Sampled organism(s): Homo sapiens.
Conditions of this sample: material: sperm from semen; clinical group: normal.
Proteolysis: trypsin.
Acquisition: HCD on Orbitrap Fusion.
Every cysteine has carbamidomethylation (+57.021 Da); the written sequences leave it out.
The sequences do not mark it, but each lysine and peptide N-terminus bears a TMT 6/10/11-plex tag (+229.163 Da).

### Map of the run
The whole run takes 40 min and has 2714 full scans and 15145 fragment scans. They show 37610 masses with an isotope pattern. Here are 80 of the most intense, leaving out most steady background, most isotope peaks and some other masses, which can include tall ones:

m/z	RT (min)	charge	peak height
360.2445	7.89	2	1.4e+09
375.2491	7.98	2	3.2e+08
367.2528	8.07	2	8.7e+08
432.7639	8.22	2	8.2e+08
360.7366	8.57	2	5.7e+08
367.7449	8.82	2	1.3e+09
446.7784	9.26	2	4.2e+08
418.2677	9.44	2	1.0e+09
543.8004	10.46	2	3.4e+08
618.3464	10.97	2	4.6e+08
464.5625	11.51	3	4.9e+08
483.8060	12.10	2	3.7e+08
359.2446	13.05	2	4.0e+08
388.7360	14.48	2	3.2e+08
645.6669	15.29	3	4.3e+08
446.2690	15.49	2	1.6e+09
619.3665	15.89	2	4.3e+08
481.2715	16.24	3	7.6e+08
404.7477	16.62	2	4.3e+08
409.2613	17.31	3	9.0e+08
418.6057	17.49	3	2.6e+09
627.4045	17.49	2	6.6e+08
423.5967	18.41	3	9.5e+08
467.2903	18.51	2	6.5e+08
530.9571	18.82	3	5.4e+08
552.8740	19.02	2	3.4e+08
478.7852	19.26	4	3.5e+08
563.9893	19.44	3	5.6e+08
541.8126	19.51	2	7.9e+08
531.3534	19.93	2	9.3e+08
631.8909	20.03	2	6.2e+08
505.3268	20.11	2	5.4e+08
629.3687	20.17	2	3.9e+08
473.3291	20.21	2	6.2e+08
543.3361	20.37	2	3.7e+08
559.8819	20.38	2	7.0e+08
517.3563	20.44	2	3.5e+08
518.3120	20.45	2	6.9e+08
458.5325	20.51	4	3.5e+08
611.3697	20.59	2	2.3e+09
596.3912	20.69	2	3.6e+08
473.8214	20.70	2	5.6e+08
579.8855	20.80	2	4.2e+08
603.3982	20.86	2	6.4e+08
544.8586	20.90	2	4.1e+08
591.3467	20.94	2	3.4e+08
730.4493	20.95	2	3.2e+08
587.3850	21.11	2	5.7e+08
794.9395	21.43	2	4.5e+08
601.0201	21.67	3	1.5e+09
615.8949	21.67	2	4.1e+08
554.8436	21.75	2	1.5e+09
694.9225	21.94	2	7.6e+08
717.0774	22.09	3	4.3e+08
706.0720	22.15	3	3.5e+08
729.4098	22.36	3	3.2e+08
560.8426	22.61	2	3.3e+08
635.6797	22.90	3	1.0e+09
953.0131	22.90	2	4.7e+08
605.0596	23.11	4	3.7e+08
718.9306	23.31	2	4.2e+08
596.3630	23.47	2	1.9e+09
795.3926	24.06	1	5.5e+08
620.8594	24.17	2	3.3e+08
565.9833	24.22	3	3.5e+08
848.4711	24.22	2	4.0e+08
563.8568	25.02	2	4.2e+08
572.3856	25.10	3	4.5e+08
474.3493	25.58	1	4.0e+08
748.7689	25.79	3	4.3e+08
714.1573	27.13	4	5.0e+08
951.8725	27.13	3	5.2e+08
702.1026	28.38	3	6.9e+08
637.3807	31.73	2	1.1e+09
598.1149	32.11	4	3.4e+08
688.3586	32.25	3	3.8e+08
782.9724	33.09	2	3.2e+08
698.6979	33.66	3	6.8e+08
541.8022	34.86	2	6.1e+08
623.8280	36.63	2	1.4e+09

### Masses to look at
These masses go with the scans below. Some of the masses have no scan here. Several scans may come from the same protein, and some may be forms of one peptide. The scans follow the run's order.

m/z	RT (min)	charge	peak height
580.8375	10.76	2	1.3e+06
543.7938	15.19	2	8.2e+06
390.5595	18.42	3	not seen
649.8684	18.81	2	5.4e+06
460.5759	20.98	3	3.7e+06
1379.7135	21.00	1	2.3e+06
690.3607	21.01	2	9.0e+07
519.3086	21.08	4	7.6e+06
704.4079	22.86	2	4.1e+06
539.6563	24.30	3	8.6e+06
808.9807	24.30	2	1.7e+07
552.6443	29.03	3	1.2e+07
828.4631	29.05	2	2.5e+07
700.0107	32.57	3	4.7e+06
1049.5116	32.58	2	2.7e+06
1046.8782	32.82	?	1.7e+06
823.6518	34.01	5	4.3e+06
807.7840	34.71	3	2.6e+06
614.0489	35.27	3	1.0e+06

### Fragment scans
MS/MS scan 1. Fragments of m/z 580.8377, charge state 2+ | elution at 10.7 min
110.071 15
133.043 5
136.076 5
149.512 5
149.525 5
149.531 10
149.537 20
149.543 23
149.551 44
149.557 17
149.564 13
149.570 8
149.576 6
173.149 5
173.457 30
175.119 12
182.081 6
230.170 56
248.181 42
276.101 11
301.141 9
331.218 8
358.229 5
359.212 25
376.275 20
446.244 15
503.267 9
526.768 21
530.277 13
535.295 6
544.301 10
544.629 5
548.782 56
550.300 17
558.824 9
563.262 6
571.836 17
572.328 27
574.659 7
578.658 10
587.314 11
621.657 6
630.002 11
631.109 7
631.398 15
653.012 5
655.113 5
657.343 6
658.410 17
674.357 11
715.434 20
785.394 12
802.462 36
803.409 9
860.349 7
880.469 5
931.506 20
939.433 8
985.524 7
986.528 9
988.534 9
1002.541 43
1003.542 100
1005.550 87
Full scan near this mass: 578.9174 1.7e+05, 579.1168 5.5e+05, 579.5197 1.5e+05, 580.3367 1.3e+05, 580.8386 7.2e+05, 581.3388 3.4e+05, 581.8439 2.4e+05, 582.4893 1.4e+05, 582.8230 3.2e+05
Peak assignments: 230.17 tag ion, 331.22 a_1+, 359.21 b_1+, 376.28 y_1+, 446.24 b_2+, 503.27 b_3+, 571.84 p-H2O++, 572.33 p-NH3++, 657.34 b_5+, 658.41 y_4+, 715.43 y_5+, 785.39 b_6+, 802.46 y_6+
Possible peptides:
  ESGPGQK, probability 98%

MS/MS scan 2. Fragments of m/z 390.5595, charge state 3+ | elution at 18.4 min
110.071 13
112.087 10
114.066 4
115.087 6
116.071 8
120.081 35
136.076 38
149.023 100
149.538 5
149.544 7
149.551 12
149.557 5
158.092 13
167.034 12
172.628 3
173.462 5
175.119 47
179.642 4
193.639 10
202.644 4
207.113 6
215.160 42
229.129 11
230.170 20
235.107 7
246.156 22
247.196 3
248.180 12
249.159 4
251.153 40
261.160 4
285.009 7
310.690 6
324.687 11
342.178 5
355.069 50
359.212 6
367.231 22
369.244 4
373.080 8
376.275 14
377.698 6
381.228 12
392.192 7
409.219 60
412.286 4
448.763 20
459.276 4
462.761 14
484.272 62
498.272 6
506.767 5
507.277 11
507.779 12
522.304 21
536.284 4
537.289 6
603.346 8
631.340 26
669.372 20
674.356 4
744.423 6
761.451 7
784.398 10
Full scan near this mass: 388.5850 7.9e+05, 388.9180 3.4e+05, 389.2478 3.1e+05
Peak assignments: 112.09 imm. R-NH3, 120.08 imm. F, 136.08 imm. Y, 158.09 y_1-NH3+, 175.12 y_1+, 193.64 b_1++, 207.11 YA-CO internal, 229.13 y_2-NH3+, 230.17 tag ion, 235.11 YA internal, 246.16 y_2+, 251.15 b_2++, 261.16 FL internal, 324.69 b_3++, 381.23 b_4++, 392.19 y_3-NH3+, 409.22 y_3+, 462.76 b_5++, 484.27 b_2-NH3+, 522.30 y_4+, 631.34 b_3-NH3+, 669.37 y_5+, 744.42 b_4-NH3+, 761.45 b_4+, 784.40 y_6+
Possible peptides:
  RDFLYAR, probability 99%

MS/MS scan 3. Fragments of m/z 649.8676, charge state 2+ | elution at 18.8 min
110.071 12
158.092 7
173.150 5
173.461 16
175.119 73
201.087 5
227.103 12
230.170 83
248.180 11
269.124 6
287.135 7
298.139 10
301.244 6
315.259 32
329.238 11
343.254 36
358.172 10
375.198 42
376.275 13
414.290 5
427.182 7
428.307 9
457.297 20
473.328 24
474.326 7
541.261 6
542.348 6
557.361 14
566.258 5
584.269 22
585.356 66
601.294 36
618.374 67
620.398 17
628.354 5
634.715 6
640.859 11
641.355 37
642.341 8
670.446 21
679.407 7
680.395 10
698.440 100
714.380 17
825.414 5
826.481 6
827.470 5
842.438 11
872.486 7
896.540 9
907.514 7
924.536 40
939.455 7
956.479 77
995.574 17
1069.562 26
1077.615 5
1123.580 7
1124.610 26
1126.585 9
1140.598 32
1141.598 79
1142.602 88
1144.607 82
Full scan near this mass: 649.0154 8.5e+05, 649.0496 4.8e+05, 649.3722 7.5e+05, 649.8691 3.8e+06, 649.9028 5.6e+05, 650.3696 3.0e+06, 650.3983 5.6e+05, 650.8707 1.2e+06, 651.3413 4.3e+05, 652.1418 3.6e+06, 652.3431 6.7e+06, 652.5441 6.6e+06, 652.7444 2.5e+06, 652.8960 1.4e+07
Peak assignments: 158.09 y_1-NH3+, 175.12 y_1+, 201.09 EA internal, 227.10 PE internal, 230.17 tag ion, 287.14 y_2-NH3+, 298.14 PEA internal, 315.26 a_1+, 343.25 b_1+, 358.17 y_3-NH3+, 375.20 y_3+, 427.18 PEAE internal, 457.30 b_2+, 557.36 a_3+, 584.27 y_5-NH3+, 585.36 b_3+, 601.29 y_5+, 640.86 p-H2O++, 641.36 p-NH3++, 670.45 a_4+, 698.44 b_4+, 714.38 y_6+, 825.41 y_7-NH3+, 842.44 y_7+, 896.54 a_6+, 907.51 b_6-NH3+, 924.54 b_6+, 939.46 y_8-NH3+, 956.48 y_8+, 995.57 b_7+, 1124.61 b_8+
Possible peptides:
  INQLPEAER, probability 99%

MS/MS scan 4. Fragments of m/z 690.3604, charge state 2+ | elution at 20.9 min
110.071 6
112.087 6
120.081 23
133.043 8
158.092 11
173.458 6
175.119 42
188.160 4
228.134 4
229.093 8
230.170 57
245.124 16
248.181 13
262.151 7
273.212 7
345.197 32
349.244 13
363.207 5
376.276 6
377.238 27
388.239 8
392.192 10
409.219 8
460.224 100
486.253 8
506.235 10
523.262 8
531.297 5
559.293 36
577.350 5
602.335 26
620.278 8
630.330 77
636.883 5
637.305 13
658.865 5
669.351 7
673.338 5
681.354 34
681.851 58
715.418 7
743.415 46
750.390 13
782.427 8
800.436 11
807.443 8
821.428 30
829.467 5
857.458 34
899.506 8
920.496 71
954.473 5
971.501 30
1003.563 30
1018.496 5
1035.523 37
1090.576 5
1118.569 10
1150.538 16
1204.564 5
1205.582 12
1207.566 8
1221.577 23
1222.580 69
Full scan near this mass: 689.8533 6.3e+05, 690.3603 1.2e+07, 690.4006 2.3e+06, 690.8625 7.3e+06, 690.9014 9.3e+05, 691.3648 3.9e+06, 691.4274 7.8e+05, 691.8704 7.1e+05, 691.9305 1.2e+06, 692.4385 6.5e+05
Peak assignments: 112.09 imm. R-NH3, 120.08 imm. F, 158.09 y_1-NH3+, 175.12 y_1+, 228.13 LN internal, 229.09 NN internal, 230.17 tag ion, 245.12 y_2-NH3+, 262.15 y_2+, 345.20 b_1+, 392.19 y_3-NH3+, 409.22 y_3+, 460.22 b_2+, 506.24 y_4-NH3+, 523.26 y_4+, 531.30 a_3+, 559.29 b_3+, 602.34 a_4+, 620.28 y_5-NH3+, 630.33 b_4+, 637.31 y_5+, 681.35 p-H2O++, 681.85 p-NH3++, 715.42 a_5+, 743.42 b_5+, 750.39 y_6+, 821.43 y_7+, 829.47 a_6+, 857.46 b_6+, 920.50 y_8+, 954.47 b_7-NH3+, 971.50 b_7+, 1018.50 y_9-NH3+, 1035.52 y_9+, 1090.58 a_8+, 1118.57 b_8+
Possible peptides:
  DDVALNNFSR, probability 99%

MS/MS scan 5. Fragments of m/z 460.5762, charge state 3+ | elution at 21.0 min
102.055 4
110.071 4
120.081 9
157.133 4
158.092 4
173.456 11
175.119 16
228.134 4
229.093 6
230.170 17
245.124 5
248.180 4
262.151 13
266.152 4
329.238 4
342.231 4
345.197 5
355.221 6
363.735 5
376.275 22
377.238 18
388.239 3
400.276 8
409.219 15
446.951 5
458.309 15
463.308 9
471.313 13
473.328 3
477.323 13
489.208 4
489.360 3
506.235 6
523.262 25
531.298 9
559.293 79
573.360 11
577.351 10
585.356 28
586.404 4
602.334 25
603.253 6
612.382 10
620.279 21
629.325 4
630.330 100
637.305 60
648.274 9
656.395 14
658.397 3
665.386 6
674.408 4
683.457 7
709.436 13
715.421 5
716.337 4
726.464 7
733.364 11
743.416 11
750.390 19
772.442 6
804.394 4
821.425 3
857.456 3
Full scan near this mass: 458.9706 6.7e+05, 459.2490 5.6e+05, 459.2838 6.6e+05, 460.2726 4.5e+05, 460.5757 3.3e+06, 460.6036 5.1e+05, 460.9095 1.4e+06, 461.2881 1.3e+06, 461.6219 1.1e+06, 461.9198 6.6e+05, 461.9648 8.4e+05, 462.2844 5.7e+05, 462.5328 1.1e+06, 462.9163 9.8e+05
The same neutral mass as scan 4, in a different charge state and at about the same time. Recurring here: scan 4's b_6+, y_1+, y_2+, y_3+, y_4+, y_5+, y_6+ and y_7+.
Peak assignments: 120.08 imm. F, 158.09 y_1-NH3+, 175.12 y_1+, 228.13 LN internal, 229.09 NN internal, 230.17 tag ion, 245.12 y_2-NH3+, 262.15 y_2+, 345.20 b_1+, 409.22 y_3+, 506.24 y_4-NH3+, 523.26 y_4+, 531.30 a_3+, 559.29 b_3+, 602.33 a_4+, 620.28 y_5-NH3+, 630.33 b_4+, 637.31 y_5+, 715.42 a_5+, 733.36 y_6-NH3+, 743.42 b_5+, 750.39 y_6+, 804.39 y_7-NH3+, 821.43 y_7+, 857.46 b_6+
Possible peptides:
  DDVALNNFSR, probability 99%

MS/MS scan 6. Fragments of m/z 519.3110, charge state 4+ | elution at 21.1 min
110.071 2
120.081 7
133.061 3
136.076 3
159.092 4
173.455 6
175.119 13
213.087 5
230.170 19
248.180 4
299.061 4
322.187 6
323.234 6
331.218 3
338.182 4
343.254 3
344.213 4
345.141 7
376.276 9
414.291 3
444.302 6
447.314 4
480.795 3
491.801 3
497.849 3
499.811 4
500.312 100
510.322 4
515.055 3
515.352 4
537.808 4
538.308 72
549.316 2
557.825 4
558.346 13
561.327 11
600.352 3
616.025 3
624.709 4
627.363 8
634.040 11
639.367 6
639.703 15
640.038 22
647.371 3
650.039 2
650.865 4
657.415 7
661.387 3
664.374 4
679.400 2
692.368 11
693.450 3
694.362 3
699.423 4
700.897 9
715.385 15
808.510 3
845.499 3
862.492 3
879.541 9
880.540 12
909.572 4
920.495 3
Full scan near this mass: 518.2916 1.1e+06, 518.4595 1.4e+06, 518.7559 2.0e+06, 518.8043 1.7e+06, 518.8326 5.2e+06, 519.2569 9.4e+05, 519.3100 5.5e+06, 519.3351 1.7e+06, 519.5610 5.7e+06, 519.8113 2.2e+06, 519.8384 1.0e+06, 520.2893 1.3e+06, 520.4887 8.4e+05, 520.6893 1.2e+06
Peak assignments: 120.08 imm. F, 175.12 y_1+, 213.09 DP internal, 230.17 tag ion, 323.23 y_3++, 331.22 b_1+, 444.30 b_2+, 480.80 b_6++, 491.80 y_6-NH3++, 500.31 y_6++, 515.06 p-NH3++++, 515.35 y_2-NH3+, 538.31 b_7++, 549.32 y_7-NH3++, 557.83 y_7++, 558.35 b_3+, 627.36 y_8-NH3++, 634.04 b_12+++, 650.87 b_9++, 657.42 b_4+, 700.90 y_9-NH3++, 715.39 b_10++
Possible peptides:
  TINVFRDPQEIKR, probability 99%

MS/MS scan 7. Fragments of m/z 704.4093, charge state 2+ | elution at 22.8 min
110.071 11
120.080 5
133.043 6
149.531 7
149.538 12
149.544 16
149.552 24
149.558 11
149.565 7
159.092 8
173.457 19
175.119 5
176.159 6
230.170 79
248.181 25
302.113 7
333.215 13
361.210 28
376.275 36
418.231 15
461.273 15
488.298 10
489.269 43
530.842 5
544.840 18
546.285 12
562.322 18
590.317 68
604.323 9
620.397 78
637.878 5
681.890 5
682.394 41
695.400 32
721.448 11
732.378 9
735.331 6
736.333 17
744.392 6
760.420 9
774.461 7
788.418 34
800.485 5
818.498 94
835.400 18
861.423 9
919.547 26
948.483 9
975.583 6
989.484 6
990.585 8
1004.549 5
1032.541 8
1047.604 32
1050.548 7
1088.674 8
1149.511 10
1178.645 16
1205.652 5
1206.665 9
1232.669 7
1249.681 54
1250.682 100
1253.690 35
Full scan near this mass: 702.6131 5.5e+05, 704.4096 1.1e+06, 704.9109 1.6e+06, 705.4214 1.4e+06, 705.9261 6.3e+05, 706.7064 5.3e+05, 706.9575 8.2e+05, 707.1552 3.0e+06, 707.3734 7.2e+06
Peak assignments: 120.08 imm. F, 230.17 tag ion, 333.22 a_1+, 361.21 b_1+, 376.28 y_1+, 418.23 b_2+, 461.27 a_3+, 489.27 b_3+, 562.32 a_4+, 590.32 b_4+, 620.40 y_3+, 695.40 p-H2O++, 721.45 y_4+, 760.42 a_6+, 788.42 b_6+, 800.49 y_5-H2O+, 818.50 y_5+, 919.55 y_6+, 990.59 y_7+, 1004.55 a_8+, 1032.54 b_8+, 1047.60 y_8+
Possible peptides:
  MGATPTPFK, probability 99%

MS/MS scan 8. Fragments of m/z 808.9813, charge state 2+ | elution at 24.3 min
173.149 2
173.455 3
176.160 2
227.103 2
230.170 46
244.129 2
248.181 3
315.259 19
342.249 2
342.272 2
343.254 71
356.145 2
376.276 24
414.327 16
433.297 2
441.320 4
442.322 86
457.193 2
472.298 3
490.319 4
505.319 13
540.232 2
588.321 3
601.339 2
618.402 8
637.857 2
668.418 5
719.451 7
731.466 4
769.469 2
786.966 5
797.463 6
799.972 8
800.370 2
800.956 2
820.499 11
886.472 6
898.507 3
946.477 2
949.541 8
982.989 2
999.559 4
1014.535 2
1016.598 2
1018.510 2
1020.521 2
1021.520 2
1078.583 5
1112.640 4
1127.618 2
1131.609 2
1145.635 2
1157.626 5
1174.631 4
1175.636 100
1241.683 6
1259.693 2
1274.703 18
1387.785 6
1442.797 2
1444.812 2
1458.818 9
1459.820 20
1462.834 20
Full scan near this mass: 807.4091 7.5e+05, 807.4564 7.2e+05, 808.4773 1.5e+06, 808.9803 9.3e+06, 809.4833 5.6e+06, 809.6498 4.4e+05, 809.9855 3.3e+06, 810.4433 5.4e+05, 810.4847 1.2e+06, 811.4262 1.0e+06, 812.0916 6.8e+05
Peak assignments: 227.10 PE internal, 230.17 tag ion, 315.26 a_1+, 343.25 b_1+, 356.15 PEE internal, 376.28 y_1+, 414.33 a_2+, 442.32 b_2+, 457.19 PEET internal, 505.32 y_2+, 588.32 y_8++, 618.40 y_3+, 637.86 y_9++, 668.42 b_4+, 719.45 y_4+, 769.47 a_5+, 797.46 b_5+, 799.97 p-H2O++, 820.50 y_5+, 898.51 b_6+, 949.54 y_6+, 999.56 b_7+, 1078.58 y_7+, 1112.64 b_8+, 1157.63 y_8-H2O+, 1175.64 y_8+, 1241.68 b_9+, 1274.70 y_9+
Possible peptides:
  LVPEETTLEK, probability 99%
Likely co-fragmented peptide: IEEGLDQINK [z=2] - 472.30 b_2+, 490.32 y_2+, 601.34 b_3+, 731.47 y_4+, 886.47 b_6+, 1014.54 b_7+, 1016.60 y_7+, 1127.62 b_8+, 1145.64 y_8+

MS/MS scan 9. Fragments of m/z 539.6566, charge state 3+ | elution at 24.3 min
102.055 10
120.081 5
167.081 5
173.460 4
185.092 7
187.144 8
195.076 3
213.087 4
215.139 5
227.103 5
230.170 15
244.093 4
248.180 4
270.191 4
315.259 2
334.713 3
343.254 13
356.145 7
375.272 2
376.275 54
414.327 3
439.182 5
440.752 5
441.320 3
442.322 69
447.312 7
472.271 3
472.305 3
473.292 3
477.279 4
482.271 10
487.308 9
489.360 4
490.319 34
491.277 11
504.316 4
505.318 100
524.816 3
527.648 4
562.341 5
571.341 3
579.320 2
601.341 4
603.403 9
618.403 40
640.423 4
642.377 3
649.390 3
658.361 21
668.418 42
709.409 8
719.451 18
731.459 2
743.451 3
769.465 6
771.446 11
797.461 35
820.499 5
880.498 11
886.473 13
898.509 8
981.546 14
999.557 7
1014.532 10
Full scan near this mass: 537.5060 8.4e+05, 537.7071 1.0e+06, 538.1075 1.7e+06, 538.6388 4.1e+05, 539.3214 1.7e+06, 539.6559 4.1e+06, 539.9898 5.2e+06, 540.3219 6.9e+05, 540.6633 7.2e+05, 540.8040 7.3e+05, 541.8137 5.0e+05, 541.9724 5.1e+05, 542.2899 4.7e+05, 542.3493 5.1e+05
Same neutral mass as scan 8, at another charge and at about the same time. Shared peaks include scan 8's b_5+, b_6+, b_7+, y_1+, y_2+, y_3+, y_4+ and y_5+.
Peak assignments: 102.06 imm. E, 187.14 TL-CO internal, 215.14 TL internal, 227.10 PE internal, 230.17 tag ion, 315.26 a_1+, 343.25 b_1+, 356.15 PEE internal, 376.28 y_1+, 414.33 a_2+, 442.32 b_2+, 487.31 y_2-H2O+, 505.32 y_2+, 579.32 y_8-H2O++, 618.40 y_3+, 640.42 a_4+, 668.42 b_4+, 719.45 y_4+, 769.47 a_5+, 797.46 b_5+, 820.50 y_5+, 880.50 b_6-H2O+, 898.51 b_6+, 981.55 b_7-H2O+, 999.56 b_7+
Possible peptides:
  LVPEETTLEK, probability 99%
Likely co-fragmented peptide: IEEGLDQINK [z=3] - 490.32 y_2+, 601.34 b_3+, 603.40 y_3+, 658.36 b_4+, 731.46 y_4+, 771.45 b_5+, 886.47 b_6+, 1014.53 b_7+

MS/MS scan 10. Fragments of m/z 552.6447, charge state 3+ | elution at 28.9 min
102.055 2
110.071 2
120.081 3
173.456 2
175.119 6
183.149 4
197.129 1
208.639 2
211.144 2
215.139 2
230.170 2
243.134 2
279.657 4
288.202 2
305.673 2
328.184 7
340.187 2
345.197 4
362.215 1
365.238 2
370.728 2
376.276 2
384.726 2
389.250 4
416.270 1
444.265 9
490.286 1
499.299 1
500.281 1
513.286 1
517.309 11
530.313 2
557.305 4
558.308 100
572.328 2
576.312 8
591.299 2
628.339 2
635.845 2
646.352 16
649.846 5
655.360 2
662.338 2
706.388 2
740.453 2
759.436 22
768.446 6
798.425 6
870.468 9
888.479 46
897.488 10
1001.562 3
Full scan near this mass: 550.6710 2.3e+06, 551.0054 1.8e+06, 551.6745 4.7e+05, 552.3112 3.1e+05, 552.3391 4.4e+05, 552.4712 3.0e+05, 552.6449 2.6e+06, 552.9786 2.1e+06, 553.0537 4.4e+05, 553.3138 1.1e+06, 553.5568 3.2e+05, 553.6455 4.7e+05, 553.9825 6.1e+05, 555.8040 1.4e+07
Peak assignments: 102.06 imm. E, 175.12 y_1+, 183.15 PL-CO internal, 197.13 TI-H2O internal, 211.14 PL internal, 215.14 TI internal, 230.17 tag ion, 243.13 LE internal, 288.20 y_2+, 340.19 PLE internal, 345.20 b_1+, 389.25 y_3+, 416.27 a_2+, 444.27 b_2+, 499.30 y_4-H2O+, 500.28 y_4-NH3+, 517.31 y_4+, 530.31 a_3+, 558.31 b_3+, 628.34 y_5-H2O+, 646.35 y_5+, 655.36 b_4+, 740.45 a_5+, 759.44 y_6+, 768.45 b_5+, 870.47 y_7-H2O+, 888.48 y_7+, 897.49 b_6+, 1001.56 y_8+
Possible peptides:
  DVNPLELEQTIR, probability 99%

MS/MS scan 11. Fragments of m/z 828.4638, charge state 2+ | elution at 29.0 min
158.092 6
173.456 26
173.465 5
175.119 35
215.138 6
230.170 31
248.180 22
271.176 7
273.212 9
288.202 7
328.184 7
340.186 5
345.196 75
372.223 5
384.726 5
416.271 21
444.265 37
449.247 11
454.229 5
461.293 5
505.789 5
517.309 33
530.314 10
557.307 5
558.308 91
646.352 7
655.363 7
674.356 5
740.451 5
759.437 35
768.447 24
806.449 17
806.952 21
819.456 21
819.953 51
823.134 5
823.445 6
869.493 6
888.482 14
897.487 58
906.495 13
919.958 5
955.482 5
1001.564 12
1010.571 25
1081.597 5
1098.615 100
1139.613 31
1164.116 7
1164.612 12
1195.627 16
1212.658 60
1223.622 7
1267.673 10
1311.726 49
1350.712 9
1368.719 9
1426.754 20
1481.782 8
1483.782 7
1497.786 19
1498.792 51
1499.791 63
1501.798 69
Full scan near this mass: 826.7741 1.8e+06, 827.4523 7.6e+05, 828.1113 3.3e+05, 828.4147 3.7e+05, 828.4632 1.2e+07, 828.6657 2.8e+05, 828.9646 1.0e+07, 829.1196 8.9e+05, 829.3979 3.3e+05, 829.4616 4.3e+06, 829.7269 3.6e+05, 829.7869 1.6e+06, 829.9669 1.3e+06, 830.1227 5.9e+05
The same neutral mass as scan 10, at another charge and at about the same time. Recurring here: that scan's b_6+, y_1+, y_2+, y_4+, y_5+, y_6+, y_7+ and y_8+.
Peak assignments: 158.09 y_1-NH3+, 175.12 y_1+, 215.14 TI internal, 230.17 tag ion, 271.18 y_2-NH3+, 288.20 y_2+, 340.19 PLE internal, 345.20 b_1+, 372.22 y_3-NH3+, 416.27 a_2+, 444.27 b_2+, 454.23 NPLE internal, 517.31 y_4+, 530.31 a_3+, 558.31 b_3+, 646.35 y_5+, 655.36 b_4+, 740.45 a_5+, 759.44 y_6+, 768.45 b_5+, 819.46 p-H2O++, 819.95 p-NH3++, 869.49 a_6+, 888.48 y_7+, 897.49 b_6+, 1001.56 y_8+, 1010.57 b_7+, 1081.60 y_9-NH3+, 1098.62 y_9+, 1139.61 b_8+, 1195.63 y_10-NH3+, 1212.66 y_10+, 1267.67 b_9+, 1311.73 y_11+, 1350.71 b_10-H2O+, 1368.72 b_10+
Possible peptides:
  DVNPLELEQTIR, probability 99%

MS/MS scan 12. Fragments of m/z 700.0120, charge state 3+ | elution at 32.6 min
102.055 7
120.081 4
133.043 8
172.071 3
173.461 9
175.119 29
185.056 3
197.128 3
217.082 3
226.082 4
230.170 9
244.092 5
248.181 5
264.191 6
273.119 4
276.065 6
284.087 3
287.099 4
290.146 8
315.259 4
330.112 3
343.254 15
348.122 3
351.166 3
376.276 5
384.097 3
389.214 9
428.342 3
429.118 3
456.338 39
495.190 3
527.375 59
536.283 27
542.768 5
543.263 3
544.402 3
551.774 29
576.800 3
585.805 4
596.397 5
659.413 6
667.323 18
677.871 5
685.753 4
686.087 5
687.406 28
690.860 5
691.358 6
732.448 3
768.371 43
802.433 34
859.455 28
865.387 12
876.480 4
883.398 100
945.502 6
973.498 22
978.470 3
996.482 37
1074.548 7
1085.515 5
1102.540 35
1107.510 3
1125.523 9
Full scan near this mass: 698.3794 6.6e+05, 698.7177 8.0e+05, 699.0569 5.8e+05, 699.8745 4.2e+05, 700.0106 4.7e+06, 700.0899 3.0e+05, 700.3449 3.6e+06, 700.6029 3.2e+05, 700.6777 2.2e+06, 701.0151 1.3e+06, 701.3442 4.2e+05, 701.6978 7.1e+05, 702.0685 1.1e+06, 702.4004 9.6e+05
Peak assignments: 102.06 imm. E, 120.08 imm. F, 133.04 imm. C(cam), 172.07 GN internal, 175.12 y_1+, 217.08 DT internal, 226.08 NE-H2O internal, 230.17 tag ion, 244.09 NE internal, 273.12 y_2-NH3+, 276.07 CD internal, 287.10 DGN internal, 290.15 y_2+, 315.26 a_1+, 330.11 DTM-H2O internal, 343.25 b_1+, 348.12 DTM internal, 389.21 y_3+, 428.34 a_2+, 456.34 b_2+, 495.19 DTMF internal, 527.38 b_3+, 536.28 y_4+, 659.41 a_4+, 667.32 y_5+, 687.41 b_4+, 768.37 y_6+, 802.43 b_5+, 859.46 b_6+, 865.39 y_7-H2O+, 883.40 y_7+, 945.50 a_7+, 973.50 b_7+, 978.47 y_8-H2O+, 996.48 y_8+, 1074.55 a_8+, 1085.52 b_8-NH3+, 1102.54 b_8+, 1107.51 y_9-H2O+, 1125.52 y_9+
Possible peptides:
  LLACDGNEIDTMFVDR, probability 99%

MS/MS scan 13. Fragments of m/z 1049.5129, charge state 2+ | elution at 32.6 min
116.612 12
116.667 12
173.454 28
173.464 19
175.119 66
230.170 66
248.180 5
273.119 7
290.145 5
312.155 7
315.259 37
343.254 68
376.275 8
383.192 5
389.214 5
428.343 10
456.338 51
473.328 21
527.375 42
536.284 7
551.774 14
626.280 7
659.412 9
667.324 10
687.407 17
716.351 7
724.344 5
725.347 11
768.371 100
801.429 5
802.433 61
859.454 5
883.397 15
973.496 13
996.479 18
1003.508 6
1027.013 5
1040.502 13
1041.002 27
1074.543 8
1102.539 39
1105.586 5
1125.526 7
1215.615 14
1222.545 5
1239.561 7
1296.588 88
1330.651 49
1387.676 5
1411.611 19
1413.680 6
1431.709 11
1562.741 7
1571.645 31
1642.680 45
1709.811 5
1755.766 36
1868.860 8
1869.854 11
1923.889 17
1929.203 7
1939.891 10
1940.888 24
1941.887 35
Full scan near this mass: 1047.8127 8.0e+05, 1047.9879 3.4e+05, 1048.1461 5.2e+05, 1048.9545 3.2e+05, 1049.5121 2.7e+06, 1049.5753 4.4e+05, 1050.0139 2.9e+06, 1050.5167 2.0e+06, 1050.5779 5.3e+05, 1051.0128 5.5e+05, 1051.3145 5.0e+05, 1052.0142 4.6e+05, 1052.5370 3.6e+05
The same neutral mass as scan 12, in a different charge state and at about the same time. Recurring here: scan 12's y_2+, y_3+, y_4+, y_5+, y_6+, y_7+, y_8+ and y_9+.
Peak assignments: 175.12 y_1+, 230.17 tag ion, 273.12 y_2-NH3+, 290.15 y_2+, 315.26 a_1+, 343.25 b_1+, 389.21 y_3+, 428.34 a_2+, 456.34 b_2+, 527.38 b_3+, 536.28 y_4+, 659.41 a_4+, 667.32 y_5+, 687.41 b_4+, 768.37 y_6+, 802.43 b_5+, 859.45 b_6+, 883.40 y_7+, 973.50 b_7+, 996.48 y_8+, 1040.50 p-H2O++, 1041.00 p-NH3++, 1074.54 a_8+, 1102.54 b_8+, 1125.53 y_9+, 1215.62 b_9+, 1222.55 y_10-NH3+, 1239.56 y_10+, 1296.59 y_11+, 1330.65 b_10+, 1411.61 y_12+, 1413.68 b_11-H2O+, 1431.71 b_11+, 1562.74 b_12+, 1571.65 y_13+, 1642.68 y_14+, 1709.81 b_13+, 1755.77 y_15+, 1923.89 b_15+
Possible peptides:
  LLACDGNEIDTMFVDR, probability 99%

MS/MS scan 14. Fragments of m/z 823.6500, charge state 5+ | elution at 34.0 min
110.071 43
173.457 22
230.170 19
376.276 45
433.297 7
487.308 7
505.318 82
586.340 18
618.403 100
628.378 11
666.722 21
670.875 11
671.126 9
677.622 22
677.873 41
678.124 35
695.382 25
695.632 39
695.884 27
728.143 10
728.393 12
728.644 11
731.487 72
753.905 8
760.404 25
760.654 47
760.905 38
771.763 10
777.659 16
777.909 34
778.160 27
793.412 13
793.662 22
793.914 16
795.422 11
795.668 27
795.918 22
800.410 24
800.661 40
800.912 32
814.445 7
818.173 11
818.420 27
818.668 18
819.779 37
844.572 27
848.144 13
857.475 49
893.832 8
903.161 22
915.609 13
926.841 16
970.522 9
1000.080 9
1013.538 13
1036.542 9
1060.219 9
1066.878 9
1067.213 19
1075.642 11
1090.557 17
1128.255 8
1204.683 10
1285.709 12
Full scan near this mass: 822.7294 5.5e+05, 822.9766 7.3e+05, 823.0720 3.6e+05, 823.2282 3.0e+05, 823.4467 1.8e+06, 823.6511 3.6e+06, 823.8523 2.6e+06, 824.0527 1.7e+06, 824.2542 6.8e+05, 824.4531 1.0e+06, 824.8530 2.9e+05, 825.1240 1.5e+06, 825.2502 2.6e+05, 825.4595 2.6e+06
Peak assignments: 110.07 imm. H, 230.17 tag ion, 376.28 y_1+, 487.31 y_2-H2O+, 505.32 y_2+, 586.34 b_3+, 618.40 y_3+, 628.38 b_10+++, 666.72 b_11+++, 731.49 y_4+, 771.76 b_13+++, 819.78 b_15+++, 844.57 y_5+, 903.16 b_17+++, 915.61 y_6+, 926.84 b_18+++, 970.52 b_19+++, 1013.54 b_20+++, 1066.88 b_21+++, 1067.21 b_21+++ isotope, 1075.64 y_7+, 1090.56 b_22+++, 1128.26 b_23+++, 1204.68 y_8+, 1285.71 b_16++
Possible peptides:
  LQDIKKPEQDDWESGLHAMECALLLEK via the M+1 peak, probability 95%

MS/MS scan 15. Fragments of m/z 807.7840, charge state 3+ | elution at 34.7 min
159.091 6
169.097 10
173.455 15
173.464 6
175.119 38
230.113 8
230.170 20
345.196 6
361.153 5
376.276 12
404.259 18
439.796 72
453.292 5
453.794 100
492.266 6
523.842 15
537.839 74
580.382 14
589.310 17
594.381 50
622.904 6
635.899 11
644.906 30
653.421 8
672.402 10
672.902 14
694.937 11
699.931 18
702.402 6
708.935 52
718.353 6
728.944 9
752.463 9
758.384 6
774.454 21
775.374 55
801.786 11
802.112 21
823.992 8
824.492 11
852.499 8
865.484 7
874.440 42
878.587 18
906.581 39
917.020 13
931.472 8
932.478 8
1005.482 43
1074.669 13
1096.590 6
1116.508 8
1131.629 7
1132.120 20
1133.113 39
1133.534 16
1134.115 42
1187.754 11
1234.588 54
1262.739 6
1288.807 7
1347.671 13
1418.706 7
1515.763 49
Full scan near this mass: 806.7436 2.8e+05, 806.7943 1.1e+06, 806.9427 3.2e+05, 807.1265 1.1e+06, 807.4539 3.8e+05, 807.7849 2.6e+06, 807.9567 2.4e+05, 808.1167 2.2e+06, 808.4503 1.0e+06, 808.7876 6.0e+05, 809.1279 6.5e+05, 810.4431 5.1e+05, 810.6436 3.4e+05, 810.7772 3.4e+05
Peak assignments: 159.09 imm. W, 169.10 PA internal, 175.12 y_1+, 230.11 TQ internal, 230.17 tag ion, 361.15 TQM internal, 404.26 b_3++, 453.79 b_4++, 537.84 b_6++, 589.31 y_4+, 594.38 b_7++, 635.90 b_8-H2O++, 644.91 b_8++, 699.93 b_9-H2O++, 708.94 b_9++, 718.35 y_5+, 758.38 y_13++, 774.45 b_10++, 775.37 y_6+, 801.79 p-H2O+++, 802.11 p-NH3+++, 823.99 b_11++, 824.49 b_11++ isotope, 852.50 b_12++, 874.44 y_7+, 878.59 a_4+, 906.58 b_4+, 917.02 b_13++, 1005.48 y_8+, 1074.67 b_6+, 1116.51 y_9-NH3+, 1133.53 y_9+, 1187.75 b_7+, 1234.59 y_10+, 1288.81 b_8+, 1347.67 y_11+, 1418.71 y_12+, 1515.76 y_13+
Possible peptides:
  YKGVPAITQMVGELWDR, probability 99%

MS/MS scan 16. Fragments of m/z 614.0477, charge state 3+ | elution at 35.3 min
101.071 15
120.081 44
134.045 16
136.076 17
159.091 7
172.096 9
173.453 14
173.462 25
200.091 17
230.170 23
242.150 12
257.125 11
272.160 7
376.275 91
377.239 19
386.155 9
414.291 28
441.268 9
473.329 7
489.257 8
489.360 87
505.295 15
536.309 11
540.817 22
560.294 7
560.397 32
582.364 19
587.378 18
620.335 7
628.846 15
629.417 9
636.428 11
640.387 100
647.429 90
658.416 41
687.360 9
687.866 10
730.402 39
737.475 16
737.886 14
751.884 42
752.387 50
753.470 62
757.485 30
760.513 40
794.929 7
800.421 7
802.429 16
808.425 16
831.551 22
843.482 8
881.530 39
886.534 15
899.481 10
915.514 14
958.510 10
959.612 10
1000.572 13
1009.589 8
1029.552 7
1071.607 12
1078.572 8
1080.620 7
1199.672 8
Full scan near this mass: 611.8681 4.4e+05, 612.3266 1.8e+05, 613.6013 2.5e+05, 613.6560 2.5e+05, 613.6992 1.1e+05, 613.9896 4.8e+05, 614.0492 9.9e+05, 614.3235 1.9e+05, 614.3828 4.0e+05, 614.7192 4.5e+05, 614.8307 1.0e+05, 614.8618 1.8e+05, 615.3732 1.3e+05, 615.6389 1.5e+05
Peak assignments: 101.07 imm. Q, 230.17 tag ion, 242.15 LQ internal, 257.13 QQ internal, 272.16 ALS internal, 376.28 y_1+, 414.29 b_2+, 489.36 y_2+, 560.40 y_3+, 629.42 y_4-H2O+, 640.39 b_4+, 647.43 y_4+, 753.47 b_5+, 760.51 y_5+, 831.55 y_6+, 881.53 b_6+, 959.61 y_7+, 1009.59 b_7+, 1080.62 b_8+
Possible peptides:
  ALPELQQALSALK, probability 99%

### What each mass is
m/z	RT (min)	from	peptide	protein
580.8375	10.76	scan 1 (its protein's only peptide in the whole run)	ESGPGQK	SRPK1 (rests on one peptide)
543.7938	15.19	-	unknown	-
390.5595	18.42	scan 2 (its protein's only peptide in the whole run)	RDFLYAR	ATP8B3 (rests on one peptide)
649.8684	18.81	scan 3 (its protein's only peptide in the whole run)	INQLPEAER	TMEM126A (rests on one peptide)
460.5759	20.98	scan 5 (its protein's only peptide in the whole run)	DDVALNNFSR	FTMT (rests on one peptide)
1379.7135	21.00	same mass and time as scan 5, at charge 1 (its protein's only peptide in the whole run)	DDVALNNFSR	FTMT (rests on one peptide)
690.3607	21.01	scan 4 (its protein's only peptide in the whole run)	DDVALNNFSR	FTMT (rests on one peptide)
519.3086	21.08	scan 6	TINVFRDPQEIKR	DNAI2
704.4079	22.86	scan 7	MGATPTPFK	TJP2
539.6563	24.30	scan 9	LVPEETTLEK	SPMIP7
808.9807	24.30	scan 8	LVPEETTLEK	SPMIP7
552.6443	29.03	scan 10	DVNPLELEQTIR	DNAI2
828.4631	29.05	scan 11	DVNPLELEQTIR	DNAI2
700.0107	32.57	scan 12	LLACDGNEIDTMFVDR	ABHD16A
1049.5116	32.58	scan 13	LLACDGNEIDTMFVDR	ABHD16A
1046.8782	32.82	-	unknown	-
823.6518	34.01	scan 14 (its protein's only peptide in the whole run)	LQDIKKPEQDDWESGLHAMECALLLEK via the M+1 peak	FTMT (rests on one peptide)
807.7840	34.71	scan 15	YKGVPAITQMVGELWDR	SPMIP7
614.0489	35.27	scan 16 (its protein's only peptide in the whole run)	ALPELQQALSALK	SARM1 (rests on one peptide)

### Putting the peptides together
- Scans 4, 5 and 14: 2 peptides of Ferritin, mitochondrial (FTMT, Q8N4E7). These scans cover residues 104-113 and 142-168 of its 242 residues.
- Scans 6, 10 and 11: 2 peptides of Dynein axonemal intermediate chain 2 (DNAI2, Q9GZS0). These scans cover residues 84-95 and 151-163 of its 605 residues.
- Scans 8, 9 and 15: 2 peptides of Protein SPMIP7 (SPMIP7, A4D263). These scans cover residues 258-267 and 281-297 of its 438 residues.